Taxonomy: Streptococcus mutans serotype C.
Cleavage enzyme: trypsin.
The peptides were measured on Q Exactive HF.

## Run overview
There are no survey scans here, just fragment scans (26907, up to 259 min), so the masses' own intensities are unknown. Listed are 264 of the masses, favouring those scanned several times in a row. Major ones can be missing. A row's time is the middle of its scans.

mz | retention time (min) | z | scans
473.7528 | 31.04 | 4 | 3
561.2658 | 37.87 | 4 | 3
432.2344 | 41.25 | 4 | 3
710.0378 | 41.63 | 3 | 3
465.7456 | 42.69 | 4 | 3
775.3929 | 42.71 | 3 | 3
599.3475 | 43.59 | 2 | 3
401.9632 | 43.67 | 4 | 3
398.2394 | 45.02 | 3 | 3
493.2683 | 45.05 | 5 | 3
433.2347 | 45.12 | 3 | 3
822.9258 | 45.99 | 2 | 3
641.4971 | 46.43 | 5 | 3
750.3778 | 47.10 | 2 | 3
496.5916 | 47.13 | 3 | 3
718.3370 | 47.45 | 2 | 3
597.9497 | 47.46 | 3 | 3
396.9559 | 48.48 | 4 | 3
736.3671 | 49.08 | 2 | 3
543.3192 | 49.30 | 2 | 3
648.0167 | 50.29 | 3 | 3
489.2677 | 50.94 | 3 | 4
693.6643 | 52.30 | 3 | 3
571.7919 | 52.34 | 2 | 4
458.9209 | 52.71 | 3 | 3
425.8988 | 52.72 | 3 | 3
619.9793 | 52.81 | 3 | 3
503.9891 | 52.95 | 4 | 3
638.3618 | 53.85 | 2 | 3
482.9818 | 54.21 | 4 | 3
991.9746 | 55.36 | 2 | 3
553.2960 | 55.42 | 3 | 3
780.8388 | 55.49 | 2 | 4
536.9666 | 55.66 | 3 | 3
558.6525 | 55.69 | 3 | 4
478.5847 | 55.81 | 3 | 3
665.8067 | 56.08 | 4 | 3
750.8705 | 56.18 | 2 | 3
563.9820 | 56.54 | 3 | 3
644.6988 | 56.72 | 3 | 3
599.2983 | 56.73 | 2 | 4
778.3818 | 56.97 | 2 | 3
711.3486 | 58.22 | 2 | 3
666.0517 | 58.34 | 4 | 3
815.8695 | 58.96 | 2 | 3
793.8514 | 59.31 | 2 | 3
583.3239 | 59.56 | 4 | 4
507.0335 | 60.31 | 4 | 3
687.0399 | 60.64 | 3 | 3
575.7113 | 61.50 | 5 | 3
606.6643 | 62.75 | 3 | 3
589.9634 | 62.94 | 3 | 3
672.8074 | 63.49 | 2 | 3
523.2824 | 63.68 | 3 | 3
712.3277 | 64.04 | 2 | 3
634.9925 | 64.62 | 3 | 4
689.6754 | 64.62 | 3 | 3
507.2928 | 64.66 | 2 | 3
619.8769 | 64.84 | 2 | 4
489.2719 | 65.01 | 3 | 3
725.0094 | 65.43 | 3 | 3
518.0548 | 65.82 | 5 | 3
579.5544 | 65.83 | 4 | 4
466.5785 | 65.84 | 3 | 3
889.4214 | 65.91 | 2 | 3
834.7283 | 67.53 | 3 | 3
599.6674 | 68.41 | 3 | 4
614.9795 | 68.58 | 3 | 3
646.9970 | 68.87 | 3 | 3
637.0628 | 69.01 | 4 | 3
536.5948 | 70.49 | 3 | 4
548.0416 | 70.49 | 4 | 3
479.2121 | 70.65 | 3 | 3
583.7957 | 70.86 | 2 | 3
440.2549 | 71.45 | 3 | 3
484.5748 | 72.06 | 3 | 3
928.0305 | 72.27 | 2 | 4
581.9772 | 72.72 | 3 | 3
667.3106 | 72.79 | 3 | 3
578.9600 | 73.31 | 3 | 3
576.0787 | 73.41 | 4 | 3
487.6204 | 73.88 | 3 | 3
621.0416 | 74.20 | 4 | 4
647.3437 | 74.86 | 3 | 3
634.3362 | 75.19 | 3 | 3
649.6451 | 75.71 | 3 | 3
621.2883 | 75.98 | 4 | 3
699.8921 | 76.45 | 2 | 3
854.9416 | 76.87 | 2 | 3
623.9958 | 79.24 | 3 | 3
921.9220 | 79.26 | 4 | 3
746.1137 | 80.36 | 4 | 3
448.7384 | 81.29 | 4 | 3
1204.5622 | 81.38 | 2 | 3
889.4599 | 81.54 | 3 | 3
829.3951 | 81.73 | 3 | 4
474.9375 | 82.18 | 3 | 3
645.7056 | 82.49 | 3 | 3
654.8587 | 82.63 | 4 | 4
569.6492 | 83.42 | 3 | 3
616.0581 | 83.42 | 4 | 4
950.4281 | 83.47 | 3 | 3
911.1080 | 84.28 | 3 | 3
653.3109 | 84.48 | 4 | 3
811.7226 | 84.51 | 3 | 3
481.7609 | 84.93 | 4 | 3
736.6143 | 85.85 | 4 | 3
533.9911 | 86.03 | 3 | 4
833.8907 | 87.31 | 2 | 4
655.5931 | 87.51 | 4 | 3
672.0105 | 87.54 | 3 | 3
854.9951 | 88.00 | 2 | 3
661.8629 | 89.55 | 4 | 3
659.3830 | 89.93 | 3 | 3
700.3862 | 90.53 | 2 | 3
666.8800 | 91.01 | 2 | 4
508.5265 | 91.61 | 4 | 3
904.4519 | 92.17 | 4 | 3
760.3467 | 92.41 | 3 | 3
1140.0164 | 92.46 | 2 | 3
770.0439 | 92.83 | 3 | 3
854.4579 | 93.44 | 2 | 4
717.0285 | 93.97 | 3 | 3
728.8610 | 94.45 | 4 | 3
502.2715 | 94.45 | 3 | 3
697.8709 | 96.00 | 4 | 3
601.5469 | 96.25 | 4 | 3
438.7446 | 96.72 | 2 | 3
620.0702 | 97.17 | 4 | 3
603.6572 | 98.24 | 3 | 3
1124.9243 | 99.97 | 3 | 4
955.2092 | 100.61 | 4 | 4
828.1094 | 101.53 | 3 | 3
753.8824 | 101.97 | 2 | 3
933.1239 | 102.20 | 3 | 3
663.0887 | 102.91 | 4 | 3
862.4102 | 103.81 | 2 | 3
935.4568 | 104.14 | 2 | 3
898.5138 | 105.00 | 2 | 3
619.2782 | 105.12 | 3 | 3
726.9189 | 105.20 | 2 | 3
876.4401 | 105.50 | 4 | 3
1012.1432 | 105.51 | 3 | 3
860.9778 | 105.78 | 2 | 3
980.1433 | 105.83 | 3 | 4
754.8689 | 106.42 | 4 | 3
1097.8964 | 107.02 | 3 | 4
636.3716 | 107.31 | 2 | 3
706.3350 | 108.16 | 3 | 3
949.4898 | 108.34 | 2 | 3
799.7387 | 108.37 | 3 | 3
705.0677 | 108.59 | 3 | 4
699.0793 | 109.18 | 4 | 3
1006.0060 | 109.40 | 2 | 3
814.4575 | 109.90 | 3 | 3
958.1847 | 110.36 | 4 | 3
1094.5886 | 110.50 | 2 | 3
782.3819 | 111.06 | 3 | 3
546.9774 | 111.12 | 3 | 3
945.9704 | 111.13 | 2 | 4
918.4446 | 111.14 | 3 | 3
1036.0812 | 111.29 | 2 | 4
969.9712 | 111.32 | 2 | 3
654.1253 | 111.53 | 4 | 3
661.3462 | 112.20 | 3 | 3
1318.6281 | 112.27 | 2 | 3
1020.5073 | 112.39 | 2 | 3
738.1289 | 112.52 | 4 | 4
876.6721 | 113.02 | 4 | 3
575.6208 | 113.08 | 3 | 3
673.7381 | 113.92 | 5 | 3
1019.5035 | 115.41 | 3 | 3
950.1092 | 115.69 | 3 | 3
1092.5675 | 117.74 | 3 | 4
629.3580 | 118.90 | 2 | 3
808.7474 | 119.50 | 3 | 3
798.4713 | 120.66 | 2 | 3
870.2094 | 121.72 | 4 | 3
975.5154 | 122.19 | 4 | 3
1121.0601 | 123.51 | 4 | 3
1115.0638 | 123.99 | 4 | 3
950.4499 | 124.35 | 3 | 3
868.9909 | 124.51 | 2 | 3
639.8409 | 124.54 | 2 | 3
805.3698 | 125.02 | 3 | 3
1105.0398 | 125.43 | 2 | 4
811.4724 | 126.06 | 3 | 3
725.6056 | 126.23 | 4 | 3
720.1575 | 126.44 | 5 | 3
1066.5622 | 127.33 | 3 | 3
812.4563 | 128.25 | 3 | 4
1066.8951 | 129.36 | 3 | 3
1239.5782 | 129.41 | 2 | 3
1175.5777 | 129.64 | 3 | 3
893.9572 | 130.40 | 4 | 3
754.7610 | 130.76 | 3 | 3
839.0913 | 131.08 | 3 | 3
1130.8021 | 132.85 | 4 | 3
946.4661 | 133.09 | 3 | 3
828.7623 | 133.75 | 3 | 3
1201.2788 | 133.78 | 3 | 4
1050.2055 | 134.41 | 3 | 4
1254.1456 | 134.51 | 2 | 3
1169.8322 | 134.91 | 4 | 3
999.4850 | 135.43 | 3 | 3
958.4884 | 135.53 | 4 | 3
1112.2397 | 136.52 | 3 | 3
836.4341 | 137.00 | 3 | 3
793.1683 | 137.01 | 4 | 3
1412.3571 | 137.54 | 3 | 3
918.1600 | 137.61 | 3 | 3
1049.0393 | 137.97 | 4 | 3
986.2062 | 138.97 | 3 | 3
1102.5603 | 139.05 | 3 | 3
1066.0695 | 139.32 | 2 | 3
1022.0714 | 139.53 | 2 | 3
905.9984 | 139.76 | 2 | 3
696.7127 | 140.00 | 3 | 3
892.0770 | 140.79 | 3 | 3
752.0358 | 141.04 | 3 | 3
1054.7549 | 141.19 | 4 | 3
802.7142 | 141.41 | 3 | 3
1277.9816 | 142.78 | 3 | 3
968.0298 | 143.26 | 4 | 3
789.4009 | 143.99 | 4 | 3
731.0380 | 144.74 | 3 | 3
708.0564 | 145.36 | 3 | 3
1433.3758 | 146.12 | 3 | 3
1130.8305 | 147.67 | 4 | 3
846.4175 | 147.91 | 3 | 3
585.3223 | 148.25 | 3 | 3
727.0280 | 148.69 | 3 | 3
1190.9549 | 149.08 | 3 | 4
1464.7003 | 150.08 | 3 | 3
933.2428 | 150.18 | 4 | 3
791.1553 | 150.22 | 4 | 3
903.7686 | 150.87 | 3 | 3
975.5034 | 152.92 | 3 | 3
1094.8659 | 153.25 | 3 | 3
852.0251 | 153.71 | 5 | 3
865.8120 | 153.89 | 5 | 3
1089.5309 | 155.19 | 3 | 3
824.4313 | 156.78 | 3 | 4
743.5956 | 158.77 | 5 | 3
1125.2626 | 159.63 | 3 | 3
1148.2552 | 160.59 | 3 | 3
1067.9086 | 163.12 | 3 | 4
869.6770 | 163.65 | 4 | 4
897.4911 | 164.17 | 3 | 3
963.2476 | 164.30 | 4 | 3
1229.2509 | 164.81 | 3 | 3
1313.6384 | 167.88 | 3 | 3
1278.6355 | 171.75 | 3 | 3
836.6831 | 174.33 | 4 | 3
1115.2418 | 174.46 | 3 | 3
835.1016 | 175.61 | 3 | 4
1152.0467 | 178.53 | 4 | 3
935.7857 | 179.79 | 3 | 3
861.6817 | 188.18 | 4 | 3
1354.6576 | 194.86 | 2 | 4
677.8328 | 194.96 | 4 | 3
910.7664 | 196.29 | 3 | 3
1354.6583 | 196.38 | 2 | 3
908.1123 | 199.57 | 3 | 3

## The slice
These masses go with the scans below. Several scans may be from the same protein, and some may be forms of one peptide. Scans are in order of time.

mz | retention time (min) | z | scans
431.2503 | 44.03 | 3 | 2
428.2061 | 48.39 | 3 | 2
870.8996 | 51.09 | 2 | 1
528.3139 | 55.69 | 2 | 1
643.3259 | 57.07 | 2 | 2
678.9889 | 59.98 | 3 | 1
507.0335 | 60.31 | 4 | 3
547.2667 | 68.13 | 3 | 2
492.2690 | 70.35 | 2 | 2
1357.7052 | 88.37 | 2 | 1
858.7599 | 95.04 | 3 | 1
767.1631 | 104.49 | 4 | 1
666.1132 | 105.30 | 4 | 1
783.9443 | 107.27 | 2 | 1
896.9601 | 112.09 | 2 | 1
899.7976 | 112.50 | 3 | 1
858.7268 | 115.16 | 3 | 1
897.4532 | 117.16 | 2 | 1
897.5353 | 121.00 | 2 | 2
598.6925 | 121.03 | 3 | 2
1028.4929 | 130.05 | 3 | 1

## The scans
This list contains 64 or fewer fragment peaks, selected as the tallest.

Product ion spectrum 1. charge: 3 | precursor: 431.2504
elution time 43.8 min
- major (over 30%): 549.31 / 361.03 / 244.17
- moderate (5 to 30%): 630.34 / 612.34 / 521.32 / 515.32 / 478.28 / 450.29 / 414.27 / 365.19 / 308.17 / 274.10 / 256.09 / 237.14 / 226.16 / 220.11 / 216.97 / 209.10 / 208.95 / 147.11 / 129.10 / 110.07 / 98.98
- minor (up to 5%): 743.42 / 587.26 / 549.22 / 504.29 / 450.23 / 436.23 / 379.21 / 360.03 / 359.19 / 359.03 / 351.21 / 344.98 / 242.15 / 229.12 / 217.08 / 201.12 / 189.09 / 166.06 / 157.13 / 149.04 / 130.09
Best hit: VHAGLAIDTGIPK
Probability: 99%
Other possibilities: none in contention
Labelled peaks:
ion	m/z
imm. H	110.07
y1-H2O	129.10
y1-NH3	130.09
y1	147.11
int(DT-CO)	189.09
int(ID-CO)	201.12
int(HA)	209.10
int(DT)	217.08
y2-H2O	226.16
int(ID)	229.12
b2	237.14
int(AGL)	242.15
y2	244.17
int(DTG-H2O)	256.09
int(DTG)	274.10
b3	308.17
b4	365.19
int(HAGL)	379.21
y4	414.27
b5	478.28
y5	515.32
a6	521.32
b6	549.31
y6-H2O	612.34
y6	630.34
y7	743.42

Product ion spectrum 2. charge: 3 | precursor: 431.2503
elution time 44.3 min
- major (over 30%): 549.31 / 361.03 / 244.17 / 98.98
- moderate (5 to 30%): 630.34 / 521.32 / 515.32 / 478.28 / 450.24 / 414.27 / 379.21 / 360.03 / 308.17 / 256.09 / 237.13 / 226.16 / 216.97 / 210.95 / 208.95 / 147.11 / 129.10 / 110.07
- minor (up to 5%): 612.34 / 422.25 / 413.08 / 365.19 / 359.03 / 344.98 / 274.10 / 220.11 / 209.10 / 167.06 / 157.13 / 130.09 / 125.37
Same precursor as scan 1. The peaks in common include scan 1's b4, b5, b6, y1, y2, y4, y5 and y6.
Best hit: VHAGLAIDTGIPK
Probability: 99%
Other possibilities: none in contention
Labelled peaks:
ion	m/z
imm. H	110.07
y1-H2O	129.10
y1-NH3	130.09
y1	147.11
int(HA)	209.10
y2-H2O	226.16
b2	237.13
y2	244.17
int(DTG-H2O)	256.09
int(DTG)	274.10
b3	308.17
b4	365.19
int(HAGL)	379.21
y4	414.27
b5	478.28
y5	515.32
a6	521.32
b6	549.31
y6-H2O	612.34
y6	630.34

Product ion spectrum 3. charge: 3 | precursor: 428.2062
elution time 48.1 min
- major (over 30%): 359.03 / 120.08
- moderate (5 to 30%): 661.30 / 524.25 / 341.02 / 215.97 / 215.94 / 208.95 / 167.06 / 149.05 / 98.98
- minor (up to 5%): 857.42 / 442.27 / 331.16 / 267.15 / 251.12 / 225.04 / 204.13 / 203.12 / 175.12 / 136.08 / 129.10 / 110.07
Best hit: FFMPVHGEYR
Probability: 90%
Other possibilities: none in contention
Labelled peaks:
ion	m/z
imm. H	110.07
imm. F	120.08
imm. Y	136.08
y1	175.12
a2	267.15
y5(2+)	331.16
y4	524.25
y5	661.30
y7	857.42

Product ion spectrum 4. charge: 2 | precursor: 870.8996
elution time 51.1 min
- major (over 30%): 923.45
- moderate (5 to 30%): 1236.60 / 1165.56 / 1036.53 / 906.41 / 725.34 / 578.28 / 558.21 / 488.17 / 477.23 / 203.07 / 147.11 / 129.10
Best hit: SDSTNAEIPTFTNSEK
Probability: 99%
Other possibilities: none in contention
Labelled peaks:
ion	m/z
y1-H2O	129.10
y1	147.11
b2	203.07
y4	477.23
b6-H2O	558.21
y5	578.28
y6	725.34
y8-NH3	906.41
y8	923.45
y9	1036.53
y10	1165.56
y11	1236.60

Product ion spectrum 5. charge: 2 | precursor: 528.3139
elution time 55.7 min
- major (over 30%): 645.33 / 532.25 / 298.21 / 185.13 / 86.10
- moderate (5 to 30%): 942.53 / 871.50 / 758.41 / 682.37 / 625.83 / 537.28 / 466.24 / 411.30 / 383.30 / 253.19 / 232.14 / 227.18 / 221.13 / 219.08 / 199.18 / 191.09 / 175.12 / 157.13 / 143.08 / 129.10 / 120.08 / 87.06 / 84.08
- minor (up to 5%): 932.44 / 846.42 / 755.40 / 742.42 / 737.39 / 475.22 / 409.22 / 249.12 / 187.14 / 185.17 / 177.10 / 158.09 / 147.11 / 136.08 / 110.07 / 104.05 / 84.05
Best hit: LALIIGNEGR
Probability: 99%
Other possibilities: none in contention
Labelled peaks:
ion	m/z
imm. E-H2O	84.05
imm. L/I	86.10
imm. N	87.06
a2	157.13
y1-NH3	158.09
y1	175.12
b2	185.13
int(LI-CO)	199.18
int(LI)	227.18
y2	232.14
b3	298.21
a4	383.30
b4	411.30
y4	475.22
y5	532.25
y6	645.33
y7	758.41
y8	871.50
y9	942.53

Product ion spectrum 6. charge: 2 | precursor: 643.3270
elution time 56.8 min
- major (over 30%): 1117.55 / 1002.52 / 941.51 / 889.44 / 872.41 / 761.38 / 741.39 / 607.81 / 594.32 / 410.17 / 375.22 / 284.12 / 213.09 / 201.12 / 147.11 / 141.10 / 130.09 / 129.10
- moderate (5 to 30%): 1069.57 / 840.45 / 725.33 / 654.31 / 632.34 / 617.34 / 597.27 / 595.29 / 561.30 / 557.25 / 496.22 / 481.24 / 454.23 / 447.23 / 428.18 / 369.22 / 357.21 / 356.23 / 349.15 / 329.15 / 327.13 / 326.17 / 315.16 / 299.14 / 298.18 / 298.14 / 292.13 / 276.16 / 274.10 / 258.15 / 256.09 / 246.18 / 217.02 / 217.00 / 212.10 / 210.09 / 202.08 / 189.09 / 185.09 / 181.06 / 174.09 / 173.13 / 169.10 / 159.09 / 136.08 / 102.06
Best hit: APDIQEAWVEK
Probability: 99%
Other possibilities: none in contention
Labelled peaks:
ion	m/z
imm. E	102.06
y1-H2O	129.10
y1-NH3	130.09
a2	141.10
y1	147.11
imm. W	159.09
b2	169.10
int(PD-CO)	185.09
int(PD)	213.09
y2-H2O	258.15
y2	276.16
b3	284.12
int(PDI)	326.17
int(QEA)	329.15
y3-H2O	357.21
y3	375.22
int(PDIQ)	454.23
y4	561.30
y10(2+)	607.81
y5	632.34
b6	654.31
b7	725.33
y6	761.38
y7-NH3	872.41
y7	889.44
y8	1002.52
y9	1117.55
Likely interfering peptide: ESGATVFGYQVK, charge 2, m/z 643.32; its peaks: y2 246.18, b3 274.10, y5 594.32, y6 741.39, y8 941.51, y10 1069.57

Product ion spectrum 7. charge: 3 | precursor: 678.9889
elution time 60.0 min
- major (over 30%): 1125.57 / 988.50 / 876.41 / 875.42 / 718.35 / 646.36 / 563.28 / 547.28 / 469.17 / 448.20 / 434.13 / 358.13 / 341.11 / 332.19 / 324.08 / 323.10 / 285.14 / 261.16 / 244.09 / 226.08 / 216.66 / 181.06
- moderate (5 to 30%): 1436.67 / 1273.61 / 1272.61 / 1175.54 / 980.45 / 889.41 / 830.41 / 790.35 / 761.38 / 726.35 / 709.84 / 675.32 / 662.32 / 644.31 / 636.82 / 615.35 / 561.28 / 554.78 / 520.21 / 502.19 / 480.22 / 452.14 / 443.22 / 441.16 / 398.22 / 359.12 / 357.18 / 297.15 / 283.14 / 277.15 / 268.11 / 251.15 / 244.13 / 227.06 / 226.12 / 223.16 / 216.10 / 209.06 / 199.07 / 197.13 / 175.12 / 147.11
Best hit: ENDQIYFHINDVSQANK
Probability: 99%
Other possibilities: none in contention
Labelled peaks:
ion	m/z
y1	147.11
a2	216.10
int(HI-CO)	223.16
b2-H2O	226.08
b2-NH3	227.06
b2	244.09
y2-NH3	244.13
int(HI)	251.15
y2	261.16
int(IY)	277.15
int(FH)	285.14
y3	332.19
b3-H2O	341.11
int(DQI)	357.18
int(NDQ)	358.13
b3	359.12
int(FHI)	398.22
y4-NH3	443.22
int(YFH)	448.20
b4-H2O	469.17
int(HIND)	480.22
y5	547.28
y10-NH3(2+)	554.78
int(IYFH)	561.28
y10(2+)	563.28
y11(2+)	636.82
y6	646.36
y12-NH3(2+)	709.84
y12(2+)	718.35
y7	761.38
y14-NH3(2+)	830.41
y8	875.42
y9	988.50
y10	1125.57
y11	1272.61

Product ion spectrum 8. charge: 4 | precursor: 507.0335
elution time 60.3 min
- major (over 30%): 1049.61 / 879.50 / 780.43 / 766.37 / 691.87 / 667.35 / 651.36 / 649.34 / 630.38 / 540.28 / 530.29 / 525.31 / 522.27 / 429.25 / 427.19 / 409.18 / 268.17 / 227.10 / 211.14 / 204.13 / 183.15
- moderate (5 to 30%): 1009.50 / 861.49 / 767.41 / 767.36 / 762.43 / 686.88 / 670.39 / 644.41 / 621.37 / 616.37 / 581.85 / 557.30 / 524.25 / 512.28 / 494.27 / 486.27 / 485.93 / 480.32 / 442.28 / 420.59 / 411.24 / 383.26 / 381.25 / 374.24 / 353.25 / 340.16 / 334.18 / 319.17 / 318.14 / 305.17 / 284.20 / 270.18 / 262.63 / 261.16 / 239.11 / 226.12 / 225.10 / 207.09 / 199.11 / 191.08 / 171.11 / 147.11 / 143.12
Best hit: TTHSIPEPLGIVIHTPQGK
Probability: 99%
Other possibilities: none in contention
Labelled peaks:
ion	m/z
int(LG-CO)	143.12
y1	147.11
int(LG)	171.11
int(IP-CO)	183.15
int(TP)	199.11
y2	204.13
int(HS-H2O)	207.09
int(IP)	211.14
int(HS)	225.10
int(PQ)	226.12
int(PE)	227.10
int(TH)	239.11
int(PLG)	268.17
int(GIV)	270.18
int(LGI)	284.20
b6(2+)	319.17
y6(2+)	334.18
b3	340.16
int(PLGI)	381.25
int(LGIV)	383.26
b4-H2O	409.18
y4-H2O	411.24
y12(3+)	420.59
b4	427.19
y4	429.25
int(PLGIV)	480.32
y5-H2O	512.28
b5-H2O	522.27
y10(2+)	525.31
y5	530.29
b5	540.28
y11(2+)	581.85
y12-H2O(2+)	621.37
y12(2+)	630.38
y6-H2O	649.34
y6	667.35
y7-H2O	762.43
b7	766.37
y7	780.43
y8-H2O	861.49
y8	879.50
y10	1049.61

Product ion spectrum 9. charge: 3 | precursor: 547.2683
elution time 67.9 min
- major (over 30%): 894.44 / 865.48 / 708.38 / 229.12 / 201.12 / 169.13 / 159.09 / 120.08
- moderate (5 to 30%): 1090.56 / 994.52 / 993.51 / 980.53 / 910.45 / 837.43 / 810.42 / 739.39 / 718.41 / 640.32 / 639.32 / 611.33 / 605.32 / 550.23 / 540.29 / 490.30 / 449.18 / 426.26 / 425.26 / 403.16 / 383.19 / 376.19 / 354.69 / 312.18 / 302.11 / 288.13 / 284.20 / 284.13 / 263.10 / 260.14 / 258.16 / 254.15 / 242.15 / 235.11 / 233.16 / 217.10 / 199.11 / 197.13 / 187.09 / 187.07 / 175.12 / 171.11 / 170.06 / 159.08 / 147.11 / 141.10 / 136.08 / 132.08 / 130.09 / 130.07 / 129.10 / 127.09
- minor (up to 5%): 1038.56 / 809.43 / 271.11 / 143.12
Best hit: FDWTPVGEPADIHR
Probability: 99%
Other possibilities: none in contention
Labelled peaks:
ion	m/z
imm. F	120.08
int(GE-CO)	159.08
imm. W	159.09
int(PV-CO)	169.13
int(TP-CO)	171.11
y1	175.12
int(GE)	187.07
int(PV)	197.13
int(TP)	199.11
int(DI-CO)	201.12
int(DI)	229.12
a2	235.11
int(PVG)	254.15
int(WT-CO)	260.14
b2	263.10
int(WT)	288.13
int(DW)	302.11
y2	312.18
y6(2+)	354.69
int(PVGE)	383.19
int(DWT)	403.16
y3	425.26
b3	449.18
y4	540.29
b4	550.23
y5	611.33
y6	708.38
y7	837.43
y8	894.44
y9	993.51
y9 iso1	994.52
y10	1090.56

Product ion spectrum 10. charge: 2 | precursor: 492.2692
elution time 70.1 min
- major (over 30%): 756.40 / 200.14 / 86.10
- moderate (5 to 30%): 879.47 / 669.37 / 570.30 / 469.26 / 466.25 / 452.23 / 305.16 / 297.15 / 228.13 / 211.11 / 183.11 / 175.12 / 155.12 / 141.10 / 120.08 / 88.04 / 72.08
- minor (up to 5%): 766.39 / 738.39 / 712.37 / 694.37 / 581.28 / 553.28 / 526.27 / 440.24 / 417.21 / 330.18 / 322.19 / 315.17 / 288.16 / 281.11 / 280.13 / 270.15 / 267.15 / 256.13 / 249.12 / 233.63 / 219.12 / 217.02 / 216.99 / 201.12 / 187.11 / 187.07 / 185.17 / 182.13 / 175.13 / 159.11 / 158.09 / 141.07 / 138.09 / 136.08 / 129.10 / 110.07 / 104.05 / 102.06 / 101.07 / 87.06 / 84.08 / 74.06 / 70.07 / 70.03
Best hit: NLSVTFFR
Probability: 99%
Other possibilities: none in contention
Labelled peaks:
ion	m/z
imm. V	72.08
imm. T	74.06
imm. L/I	86.10
a1	87.06
imm. F	120.08
y1-NH3	158.09
int(SV-CO)	159.11
y1	175.12
int(LS-H2O)	183.11
int(SV)	187.11
a2	200.14
int(LS)	201.12
b2-NH3	211.11
b2	228.13
int(TF)	249.12
int(SVT-H2O)	270.15
int(SVT)	288.16
b3-H2O	297.15
y2-NH3	305.16
b3	315.17
y2	322.19
y3-NH3	452.23
y3	469.26
y4-NH3	553.28
y4	570.30
y5	669.37
y6-H2O	738.39
y6	756.40

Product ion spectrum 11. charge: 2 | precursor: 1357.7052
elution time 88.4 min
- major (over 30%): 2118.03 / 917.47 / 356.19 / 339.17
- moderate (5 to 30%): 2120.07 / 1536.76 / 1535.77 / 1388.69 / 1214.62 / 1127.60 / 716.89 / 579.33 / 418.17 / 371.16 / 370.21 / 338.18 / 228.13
Best hit: QVQLQPGDTVIFSSSPIPGNTTSVNK
Probability: 90%
Other possibilities: none in contention
Labelled peaks:
ion	m/z
b2	228.13
b3-H2O	338.18
b3-NH3	339.17
b3	356.19
int(PGDT)	371.16
b5-H2O	579.33
y9	917.47
y11	1127.60
y12	1214.62
y14	1388.69
y15	1535.77

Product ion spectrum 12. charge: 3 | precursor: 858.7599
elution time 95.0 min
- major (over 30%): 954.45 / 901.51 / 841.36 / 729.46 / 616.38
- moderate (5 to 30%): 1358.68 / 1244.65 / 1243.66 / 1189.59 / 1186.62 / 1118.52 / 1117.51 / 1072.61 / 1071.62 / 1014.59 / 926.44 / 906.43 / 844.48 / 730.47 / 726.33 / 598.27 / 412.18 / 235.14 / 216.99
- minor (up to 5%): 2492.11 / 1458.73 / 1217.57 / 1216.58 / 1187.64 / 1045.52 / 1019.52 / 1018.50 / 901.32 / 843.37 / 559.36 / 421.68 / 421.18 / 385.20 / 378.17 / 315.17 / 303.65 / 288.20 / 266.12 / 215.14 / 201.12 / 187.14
Best hit: AGHFNAQDIYVDGN(+0.98)GIGDIGTAVLR
Probability: 95%
Other possibilities: none in contention
Labelled peaks:
ion	m/z
b3	266.12
y2	288.20
int(YVD)	378.17
b8-H2O(2+)	412.18
b8(2+)	421.18
b8(2+) iso1	421.68
y5	559.36
b6	598.27
y6	616.38
b7	726.33
y7	729.46
b8	841.36
y8	844.48
y9	901.51
a9	926.44
b9	954.45
y10	1014.59
y11	1071.62
b10	1117.51
b10 iso1	1118.52
y12	1186.62
b11	1216.58
y13	1243.66
y14	1358.68

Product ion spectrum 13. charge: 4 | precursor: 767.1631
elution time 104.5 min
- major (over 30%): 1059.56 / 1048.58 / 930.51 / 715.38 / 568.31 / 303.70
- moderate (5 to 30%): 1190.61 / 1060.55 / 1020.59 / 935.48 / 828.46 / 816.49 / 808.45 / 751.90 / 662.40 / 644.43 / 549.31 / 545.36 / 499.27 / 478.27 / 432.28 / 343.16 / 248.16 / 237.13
Compared with scan 1, the neutral mass is about 1773.89 Da heavier. The peaks in common include scan 1's b2, b5 and b6.
Best hit: VHAGLAIDTGIPKDNIFIMENGDVLALTK
Probability: 99%
Other possibilities: none in contention
Labelled peaks:
ion	m/z
b2	237.13
y2	248.16
int(DNI)	343.16
y4	432.28
b5	478.27
y5	545.36
b6	549.31
int(PKDNI)	568.31
y6	644.43
b7	662.40
int(PKDNIF)	715.38
b15(2+)	751.90
b16(2+)	808.45
y8	816.49
y9	930.51
b10	935.48
a11	1020.59
b11	1048.58
y10	1059.56
y11	1190.61

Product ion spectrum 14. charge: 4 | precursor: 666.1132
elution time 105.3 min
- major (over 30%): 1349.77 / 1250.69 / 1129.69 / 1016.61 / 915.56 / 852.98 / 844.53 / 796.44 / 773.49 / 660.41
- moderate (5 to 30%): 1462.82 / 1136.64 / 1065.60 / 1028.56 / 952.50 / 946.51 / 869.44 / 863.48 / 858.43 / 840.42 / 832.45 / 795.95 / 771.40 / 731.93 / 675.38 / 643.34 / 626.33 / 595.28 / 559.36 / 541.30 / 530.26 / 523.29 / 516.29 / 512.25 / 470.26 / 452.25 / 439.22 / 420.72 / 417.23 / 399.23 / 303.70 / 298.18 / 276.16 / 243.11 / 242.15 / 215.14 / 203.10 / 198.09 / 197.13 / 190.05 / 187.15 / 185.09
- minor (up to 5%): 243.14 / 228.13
Best hit: NKEASIQSVNGAIVNALRPFLYEK
Probability: 99%
Other possibilities: none in contention
Labelled peaks:
ion	m/z
int(GAI)	242.15
int(NGA)	243.11
b2	243.14
y2	276.16
b8-H2O(2+)	420.72
y3	439.22
b5-H2O	512.25
b5	530.26
b6	643.34
y11(2+)	675.38
y12(2+)	731.93
b7	771.40
y14(2+)	795.95
y6	796.44
b8-H2O	840.42
y15(2+)	852.98
b8	858.43
y8	1065.60
y9	1136.64
y10	1250.69
y11	1349.77
y12	1462.82

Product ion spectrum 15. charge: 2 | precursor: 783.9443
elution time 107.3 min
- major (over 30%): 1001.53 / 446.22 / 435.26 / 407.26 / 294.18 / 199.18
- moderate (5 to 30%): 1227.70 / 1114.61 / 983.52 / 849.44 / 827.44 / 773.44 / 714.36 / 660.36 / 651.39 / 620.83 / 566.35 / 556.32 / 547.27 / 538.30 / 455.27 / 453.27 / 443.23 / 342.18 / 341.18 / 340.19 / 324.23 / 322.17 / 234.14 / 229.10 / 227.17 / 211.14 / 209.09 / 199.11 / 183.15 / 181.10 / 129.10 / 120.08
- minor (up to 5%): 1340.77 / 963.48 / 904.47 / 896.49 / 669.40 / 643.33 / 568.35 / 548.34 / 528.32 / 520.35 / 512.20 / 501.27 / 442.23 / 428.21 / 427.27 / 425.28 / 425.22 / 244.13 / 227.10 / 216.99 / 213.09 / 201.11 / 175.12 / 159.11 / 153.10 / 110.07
Best hit: EPIIIPMILTPDKS
Probability: 99%
Other possibilities: none in contention
Labelled peaks:
ion	m/z
int(PI-CO)	183.15
a2	199.11
int(II-CO)	199.18
int(PM-CO)	201.11
b2-H2O	209.09
int(PI)	211.14
int(PD)	213.09
b2	227.10
int(II)	227.17
int(PM)	229.10
y2	234.14
int(DK)	244.13
b3-H2O	322.17
int(PII)	324.23
b3	340.19
int(PDK)	341.18
int(IPM)	342.18
a4	425.28
y4-H2O	428.21
b4-H2O	435.26
int(TPDK)	442.23
y4	446.22
b4	453.27
int(IIPM)	455.27
y9(2+)	501.27
y5	547.27
b5-H2O	548.34
int(PMILT)	556.32
b5	566.35
y6-NH3	643.33
y6	660.36
y7	773.44
y8	904.47
y9-H2O	983.52
y9	1001.53
y10	1114.61
y11	1227.70

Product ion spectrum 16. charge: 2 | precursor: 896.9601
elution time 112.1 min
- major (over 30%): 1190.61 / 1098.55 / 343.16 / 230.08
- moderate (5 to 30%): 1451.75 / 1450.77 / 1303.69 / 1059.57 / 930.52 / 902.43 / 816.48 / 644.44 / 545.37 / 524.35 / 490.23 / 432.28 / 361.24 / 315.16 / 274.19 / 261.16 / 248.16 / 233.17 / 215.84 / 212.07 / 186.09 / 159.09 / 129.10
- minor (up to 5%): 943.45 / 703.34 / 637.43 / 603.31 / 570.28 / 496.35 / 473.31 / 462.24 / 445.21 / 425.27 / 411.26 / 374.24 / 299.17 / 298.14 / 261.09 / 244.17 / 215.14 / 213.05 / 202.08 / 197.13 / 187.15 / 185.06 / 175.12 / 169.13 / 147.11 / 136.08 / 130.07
Relative to scan 13, the neutral mass is about 1272.72 Da lighter. Shared peaks include that scan's y2, y4, y5, y6, y8, y9, y10 and y11.
Best hit: DNIFIMENGDVLALTK
Probability: 99%
Other possibilities: none in contention
Labelled peaks:
ion	m/z
y1-H2O	129.10
y1	147.11
int(LT-CO)	187.15
int(LT-H2O)	197.13
a2	202.08
b2-H2O	212.07
b2-NH3	213.05
int(LT)	215.14
b2	230.08
int(IF-CO)	233.17
y2	248.16
int(ME)	261.09
int(IF)	261.16
a3	315.16
b3	343.16
y3	361.24
y4	432.28
a4	462.24
b4	490.23
y5	545.37
b5	603.31
y6	644.44
y8	816.48
y9	930.52
y10	1059.57
y11	1190.61
y12	1303.69
y13	1450.77

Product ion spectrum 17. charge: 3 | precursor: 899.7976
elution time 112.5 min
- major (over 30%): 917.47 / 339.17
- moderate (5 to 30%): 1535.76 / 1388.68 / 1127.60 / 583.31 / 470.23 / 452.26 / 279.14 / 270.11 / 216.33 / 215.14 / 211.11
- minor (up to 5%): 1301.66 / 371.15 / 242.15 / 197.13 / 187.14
Relative to scan 11, this peptide measures about 17.02 Da lighter. Shared peaks include scan 11's y9, y11, y14 and y15. Moved by the same mass: that scan's b2 to 211.11, b3 to 339.17.
Best hit: (-17.03)-QVQLQPGDTVIFSSSPIPGNTTSVNK
Probability: 90%
Other possibilities: none in contention
Labelled peaks:
ion	m/z
b2	211.11
int(QL)	242.15
int(PGD)	270.11
b3	339.17
int(PGDT)	371.15
int(PGDTV)	470.23
int(PGDTVI)	583.31
y9	917.47
y11	1127.60
y13	1301.66
y14	1388.68
y15	1535.76

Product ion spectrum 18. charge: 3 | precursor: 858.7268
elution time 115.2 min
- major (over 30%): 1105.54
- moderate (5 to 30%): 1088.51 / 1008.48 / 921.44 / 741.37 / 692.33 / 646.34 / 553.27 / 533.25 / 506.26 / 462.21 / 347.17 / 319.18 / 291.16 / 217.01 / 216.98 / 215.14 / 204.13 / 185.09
Best hit: AAGFWIFGTDMNGTPSTQWNTSGK
Probability: 90%
Other possibilities: none in contention
Labelled peaks:
ion	m/z
int(PS)	185.09
y2	204.13
y3	291.16
a4	319.18
b4	347.17
int(AGFW)	462.21
y5	506.26
b5	533.25
y10(2+)	553.27
b6	646.34
y6	692.33
y8	921.44
y9	1008.48
y10-NH3	1088.51
y10	1105.54

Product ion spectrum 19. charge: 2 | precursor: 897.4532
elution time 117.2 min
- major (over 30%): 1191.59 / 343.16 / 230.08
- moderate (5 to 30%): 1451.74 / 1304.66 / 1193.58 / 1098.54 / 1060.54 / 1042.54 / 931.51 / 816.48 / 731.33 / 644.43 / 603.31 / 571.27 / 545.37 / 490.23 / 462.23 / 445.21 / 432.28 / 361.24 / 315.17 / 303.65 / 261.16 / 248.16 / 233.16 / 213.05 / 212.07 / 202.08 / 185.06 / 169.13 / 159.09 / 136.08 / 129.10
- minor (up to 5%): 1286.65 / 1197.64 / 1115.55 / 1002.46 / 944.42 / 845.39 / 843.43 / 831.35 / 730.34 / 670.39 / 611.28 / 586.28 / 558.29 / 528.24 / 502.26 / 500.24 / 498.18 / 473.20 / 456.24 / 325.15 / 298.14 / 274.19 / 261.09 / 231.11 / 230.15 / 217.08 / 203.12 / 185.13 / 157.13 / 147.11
Compared with scan 16, this peptide measures about 0.99 Da heavier. Shared peaks include that scan's b5, y1, y2, y3, y4, y5, y6 and y8. Moved by the same mass: scan 16's y9 to 931.51, y10 to 1060.54, y11 to 1191.59, y12 to 1304.66, y13 to 1451.74.
Best hit: DNIFIMEN(+0.98)GDVLALTK
Probability: 99%
Other possibilities: none in contention
Labelled peaks:
ion	m/z
y1-H2O	129.10
y1	147.11
int(LA-CO)	157.13
int(LA)	185.13
a2	202.08
b2-H2O	212.07
b2-NH3	213.05
b2	230.08
y2-H2O	230.15
int(IF-CO)	233.16
y2	248.16
int(ME)	261.09
int(IF)	261.16
a3	315.17
b3-H2O	325.15
b3	343.16
y3	361.24
y4	432.28
a4	462.23
b4-NH3	473.20
b4	490.23
y5	545.37
b5-NH3	586.28
b5	603.31
y6	644.43
y8	816.48
b7-H2O	845.39
y9	931.51
y10-H2O	1042.54
y10	1060.54
y11	1191.59
y12-H2O	1286.65
y12	1304.66
y13	1451.74

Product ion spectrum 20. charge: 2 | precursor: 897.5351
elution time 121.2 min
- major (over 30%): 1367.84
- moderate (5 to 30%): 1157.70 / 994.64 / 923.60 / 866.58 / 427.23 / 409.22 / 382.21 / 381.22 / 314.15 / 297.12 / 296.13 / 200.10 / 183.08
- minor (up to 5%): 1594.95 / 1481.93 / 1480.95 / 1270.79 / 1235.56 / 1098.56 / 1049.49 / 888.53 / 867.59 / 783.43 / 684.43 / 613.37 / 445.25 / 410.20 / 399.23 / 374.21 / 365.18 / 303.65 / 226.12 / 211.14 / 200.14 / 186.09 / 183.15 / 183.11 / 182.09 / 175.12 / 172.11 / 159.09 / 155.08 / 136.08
Best hit: QANIPIYAGPLALALIR
Probability: 99%
Other possibilities: none in contention
Labelled peaks:
ion	m/z
imm. Y	136.08
int(GP)	155.08
a2	172.11
y1	175.12
b2-H2O	182.09
b2-NH3	183.08
int(IP-CO)	183.15
int(AN)	186.09
b2	200.10
int(IP)	211.14
int(AGP)	226.12
b3-H2O	296.13
b3-NH3	297.12
b3	314.15
int(PIY)	374.21
a4	399.23
b4-H2O	409.22
b4-NH3	410.20
b4	427.23
int(PIYA)	445.25
y13(2+)	684.43
y8	866.58
precursor-H2O(2+)	888.53
y9	923.60
y10	994.64
y11	1157.70
y12	1270.79
y13	1367.84
y15	1594.95

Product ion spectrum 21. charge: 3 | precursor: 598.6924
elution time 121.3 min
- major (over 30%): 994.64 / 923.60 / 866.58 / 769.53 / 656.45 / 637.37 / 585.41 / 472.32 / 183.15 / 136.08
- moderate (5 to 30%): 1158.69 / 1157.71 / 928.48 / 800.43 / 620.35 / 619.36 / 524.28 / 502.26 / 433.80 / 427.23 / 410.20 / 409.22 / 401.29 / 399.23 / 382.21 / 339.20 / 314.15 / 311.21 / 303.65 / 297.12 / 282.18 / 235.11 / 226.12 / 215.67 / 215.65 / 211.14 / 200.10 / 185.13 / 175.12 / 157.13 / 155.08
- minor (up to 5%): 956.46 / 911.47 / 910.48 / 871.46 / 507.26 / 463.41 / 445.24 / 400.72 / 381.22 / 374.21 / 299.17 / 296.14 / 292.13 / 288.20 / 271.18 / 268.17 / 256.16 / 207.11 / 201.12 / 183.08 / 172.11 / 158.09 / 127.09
The same neutral mass as scan 20, in a different charge state and at about the same time. Shared peaks include that scan's b2, b3, b4, y1, y8, y9, y10 and y11.
Best hit: QANIPIYAGPLALALIR
Probability: 99%
Other possibilities: none in contention
Labelled peaks:
ion	m/z
int(GP-CO)	127.09
imm. Y	136.08
int(GP)	155.08
int(LA-CO)	157.13
y1-NH3	158.09
a2	172.11
y1	175.12
b2-NH3	183.08
int(IP-CO)	183.15
int(LA)	185.13
b2	200.10
int(YA-CO)	207.11
int(IP)	211.14
int(AGP)	226.12
int(YA)	235.11
int(ALA)	256.16
int(GPL)	268.17
y2-NH3	271.18
int(PLA)	282.18
y2	288.20
int(YAG)	292.13
b3-H2O	296.14
b3-NH3	297.12
int(ANI)	299.17
b3	314.15
int(AGPL)	339.20
int(PIY)	374.21
a4	399.23
y3	401.29
b4-H2O	409.22
b4-NH3	410.20
b4	427.23
y8(2+)	433.80
int(PIYA)	445.24
y4	472.32
int(PIYAG)	502.26
b5-NH3	507.26
b5	524.28
y5	585.41
b6-H2O	619.36
b6-NH3	620.35
b6	637.37
y6	656.45
y7	769.53
b7	800.43
y8	866.58
b8	871.46
b9-H2O	910.48
b9-NH3	911.47
y9	923.60
b9	928.48
y10	994.64
y11	1157.71

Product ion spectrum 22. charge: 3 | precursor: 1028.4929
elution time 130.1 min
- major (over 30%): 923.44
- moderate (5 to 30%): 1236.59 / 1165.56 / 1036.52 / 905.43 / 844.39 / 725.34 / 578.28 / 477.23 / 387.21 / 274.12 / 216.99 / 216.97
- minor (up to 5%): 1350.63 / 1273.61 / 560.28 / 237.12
Compared with scan 4, this peptide measures about 1342.67 Da heavier. Shared peaks include that scan's y4, y5, y6, y8, y9, y10 and y11.
Best hit: MAALGEDGVLC(+57.02)LLSDSTNAEIPTFTNSEK
Probability: 90%
Other possibilities: none in contention
Labelled peaks:
ion	m/z
b3	274.12
b4	387.21
y4	477.23
y5	578.28
y6	725.34
b9	844.39
y8-H2O	905.43
y8	923.44
y9	1036.52
y10	1165.56
y11	1236.59
y12	1350.63

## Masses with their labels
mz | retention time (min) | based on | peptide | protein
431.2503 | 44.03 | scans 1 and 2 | VHAGLAIDTGIPK | rnj
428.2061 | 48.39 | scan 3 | FFMPVHGEYR | rnj
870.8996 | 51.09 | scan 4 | SDSTNAEIPTFTNSEK | rnj
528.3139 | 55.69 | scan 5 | LALIIGNEGR | tRNA/rRNA methyltransferase (Q8DWA3)
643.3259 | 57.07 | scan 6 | APDIQEAWVEK | ABC transporter permease (A0AAX1K4F8)
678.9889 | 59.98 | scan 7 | ENDQIYFHINDVSQANK | ABC transporter permease (A0AAX1K4F8)
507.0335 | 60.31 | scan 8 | TTHSIPEPLGIVIHTPQGK | rnj
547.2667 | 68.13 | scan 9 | FDWTPVGEPADIHR | rnj
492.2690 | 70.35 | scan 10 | NLSVTFFR | rnj
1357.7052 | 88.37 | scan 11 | QVQLQPGDTVIFSSSPIPGNTTSVNK | rnj
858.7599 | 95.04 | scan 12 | AGHFNAQDIYVDGN(+0.98)GIGDIGTAVLR | rnj
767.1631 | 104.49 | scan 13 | VHAGLAIDTGIPKDNIFIMENGDVLALTK | rnj
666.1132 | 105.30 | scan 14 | NKEASIQSVNGAIVNALRPFLYEK | rnj
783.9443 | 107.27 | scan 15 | EPIIIPMILTPDKS | rnj
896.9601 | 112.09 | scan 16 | DNIFIMENGDVLALTK | rnj
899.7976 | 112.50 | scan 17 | (-17.03)-QVQLQPGDTVIFSSSPIPGNTTSVNK | rnj
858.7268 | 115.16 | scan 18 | AAGFWIFGTDMNGTPSTQWNTSGK | tRNA/rRNA methyltransferase (Q8DWA3)
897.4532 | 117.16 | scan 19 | DNIFIMEN(+0.98)GDVLALTK | rnj
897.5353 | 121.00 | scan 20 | QANIPIYAGPLALALIR | rnj
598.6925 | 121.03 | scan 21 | QANIPIYAGPLALALIR | rnj
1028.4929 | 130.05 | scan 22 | MAALGEDGVLC(+57.02)LLSDSTNAEIPTFTNSEK | rnj

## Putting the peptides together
- Scans 1, 2, 3, 4, 8, 9, 10, 11, 12, 13, 14, 15, 16, 17, 19, 20, 21 and 22: 14 peptides of Ribonuclease J (rnj, A0AAX1K145). These scans cover residues 91-107, 134-160, 169-211, 320-345, 387-396, 400-428, 434-458, 520-543 and 547-560 of its 560 residues.
- Scans 5 and 18: 2 peptides of tRNA/rRNA methyltransferase (SMU_164, Q8DWA3). These scans cover residues 172-205 of its 248 residues.
- Scans 6 and 7: 2 peptides of ABC transporter permease (IGS65_003815, A0AAX1K4F8). These scans cover residues 86-96 and 230-246 of its 414 residues.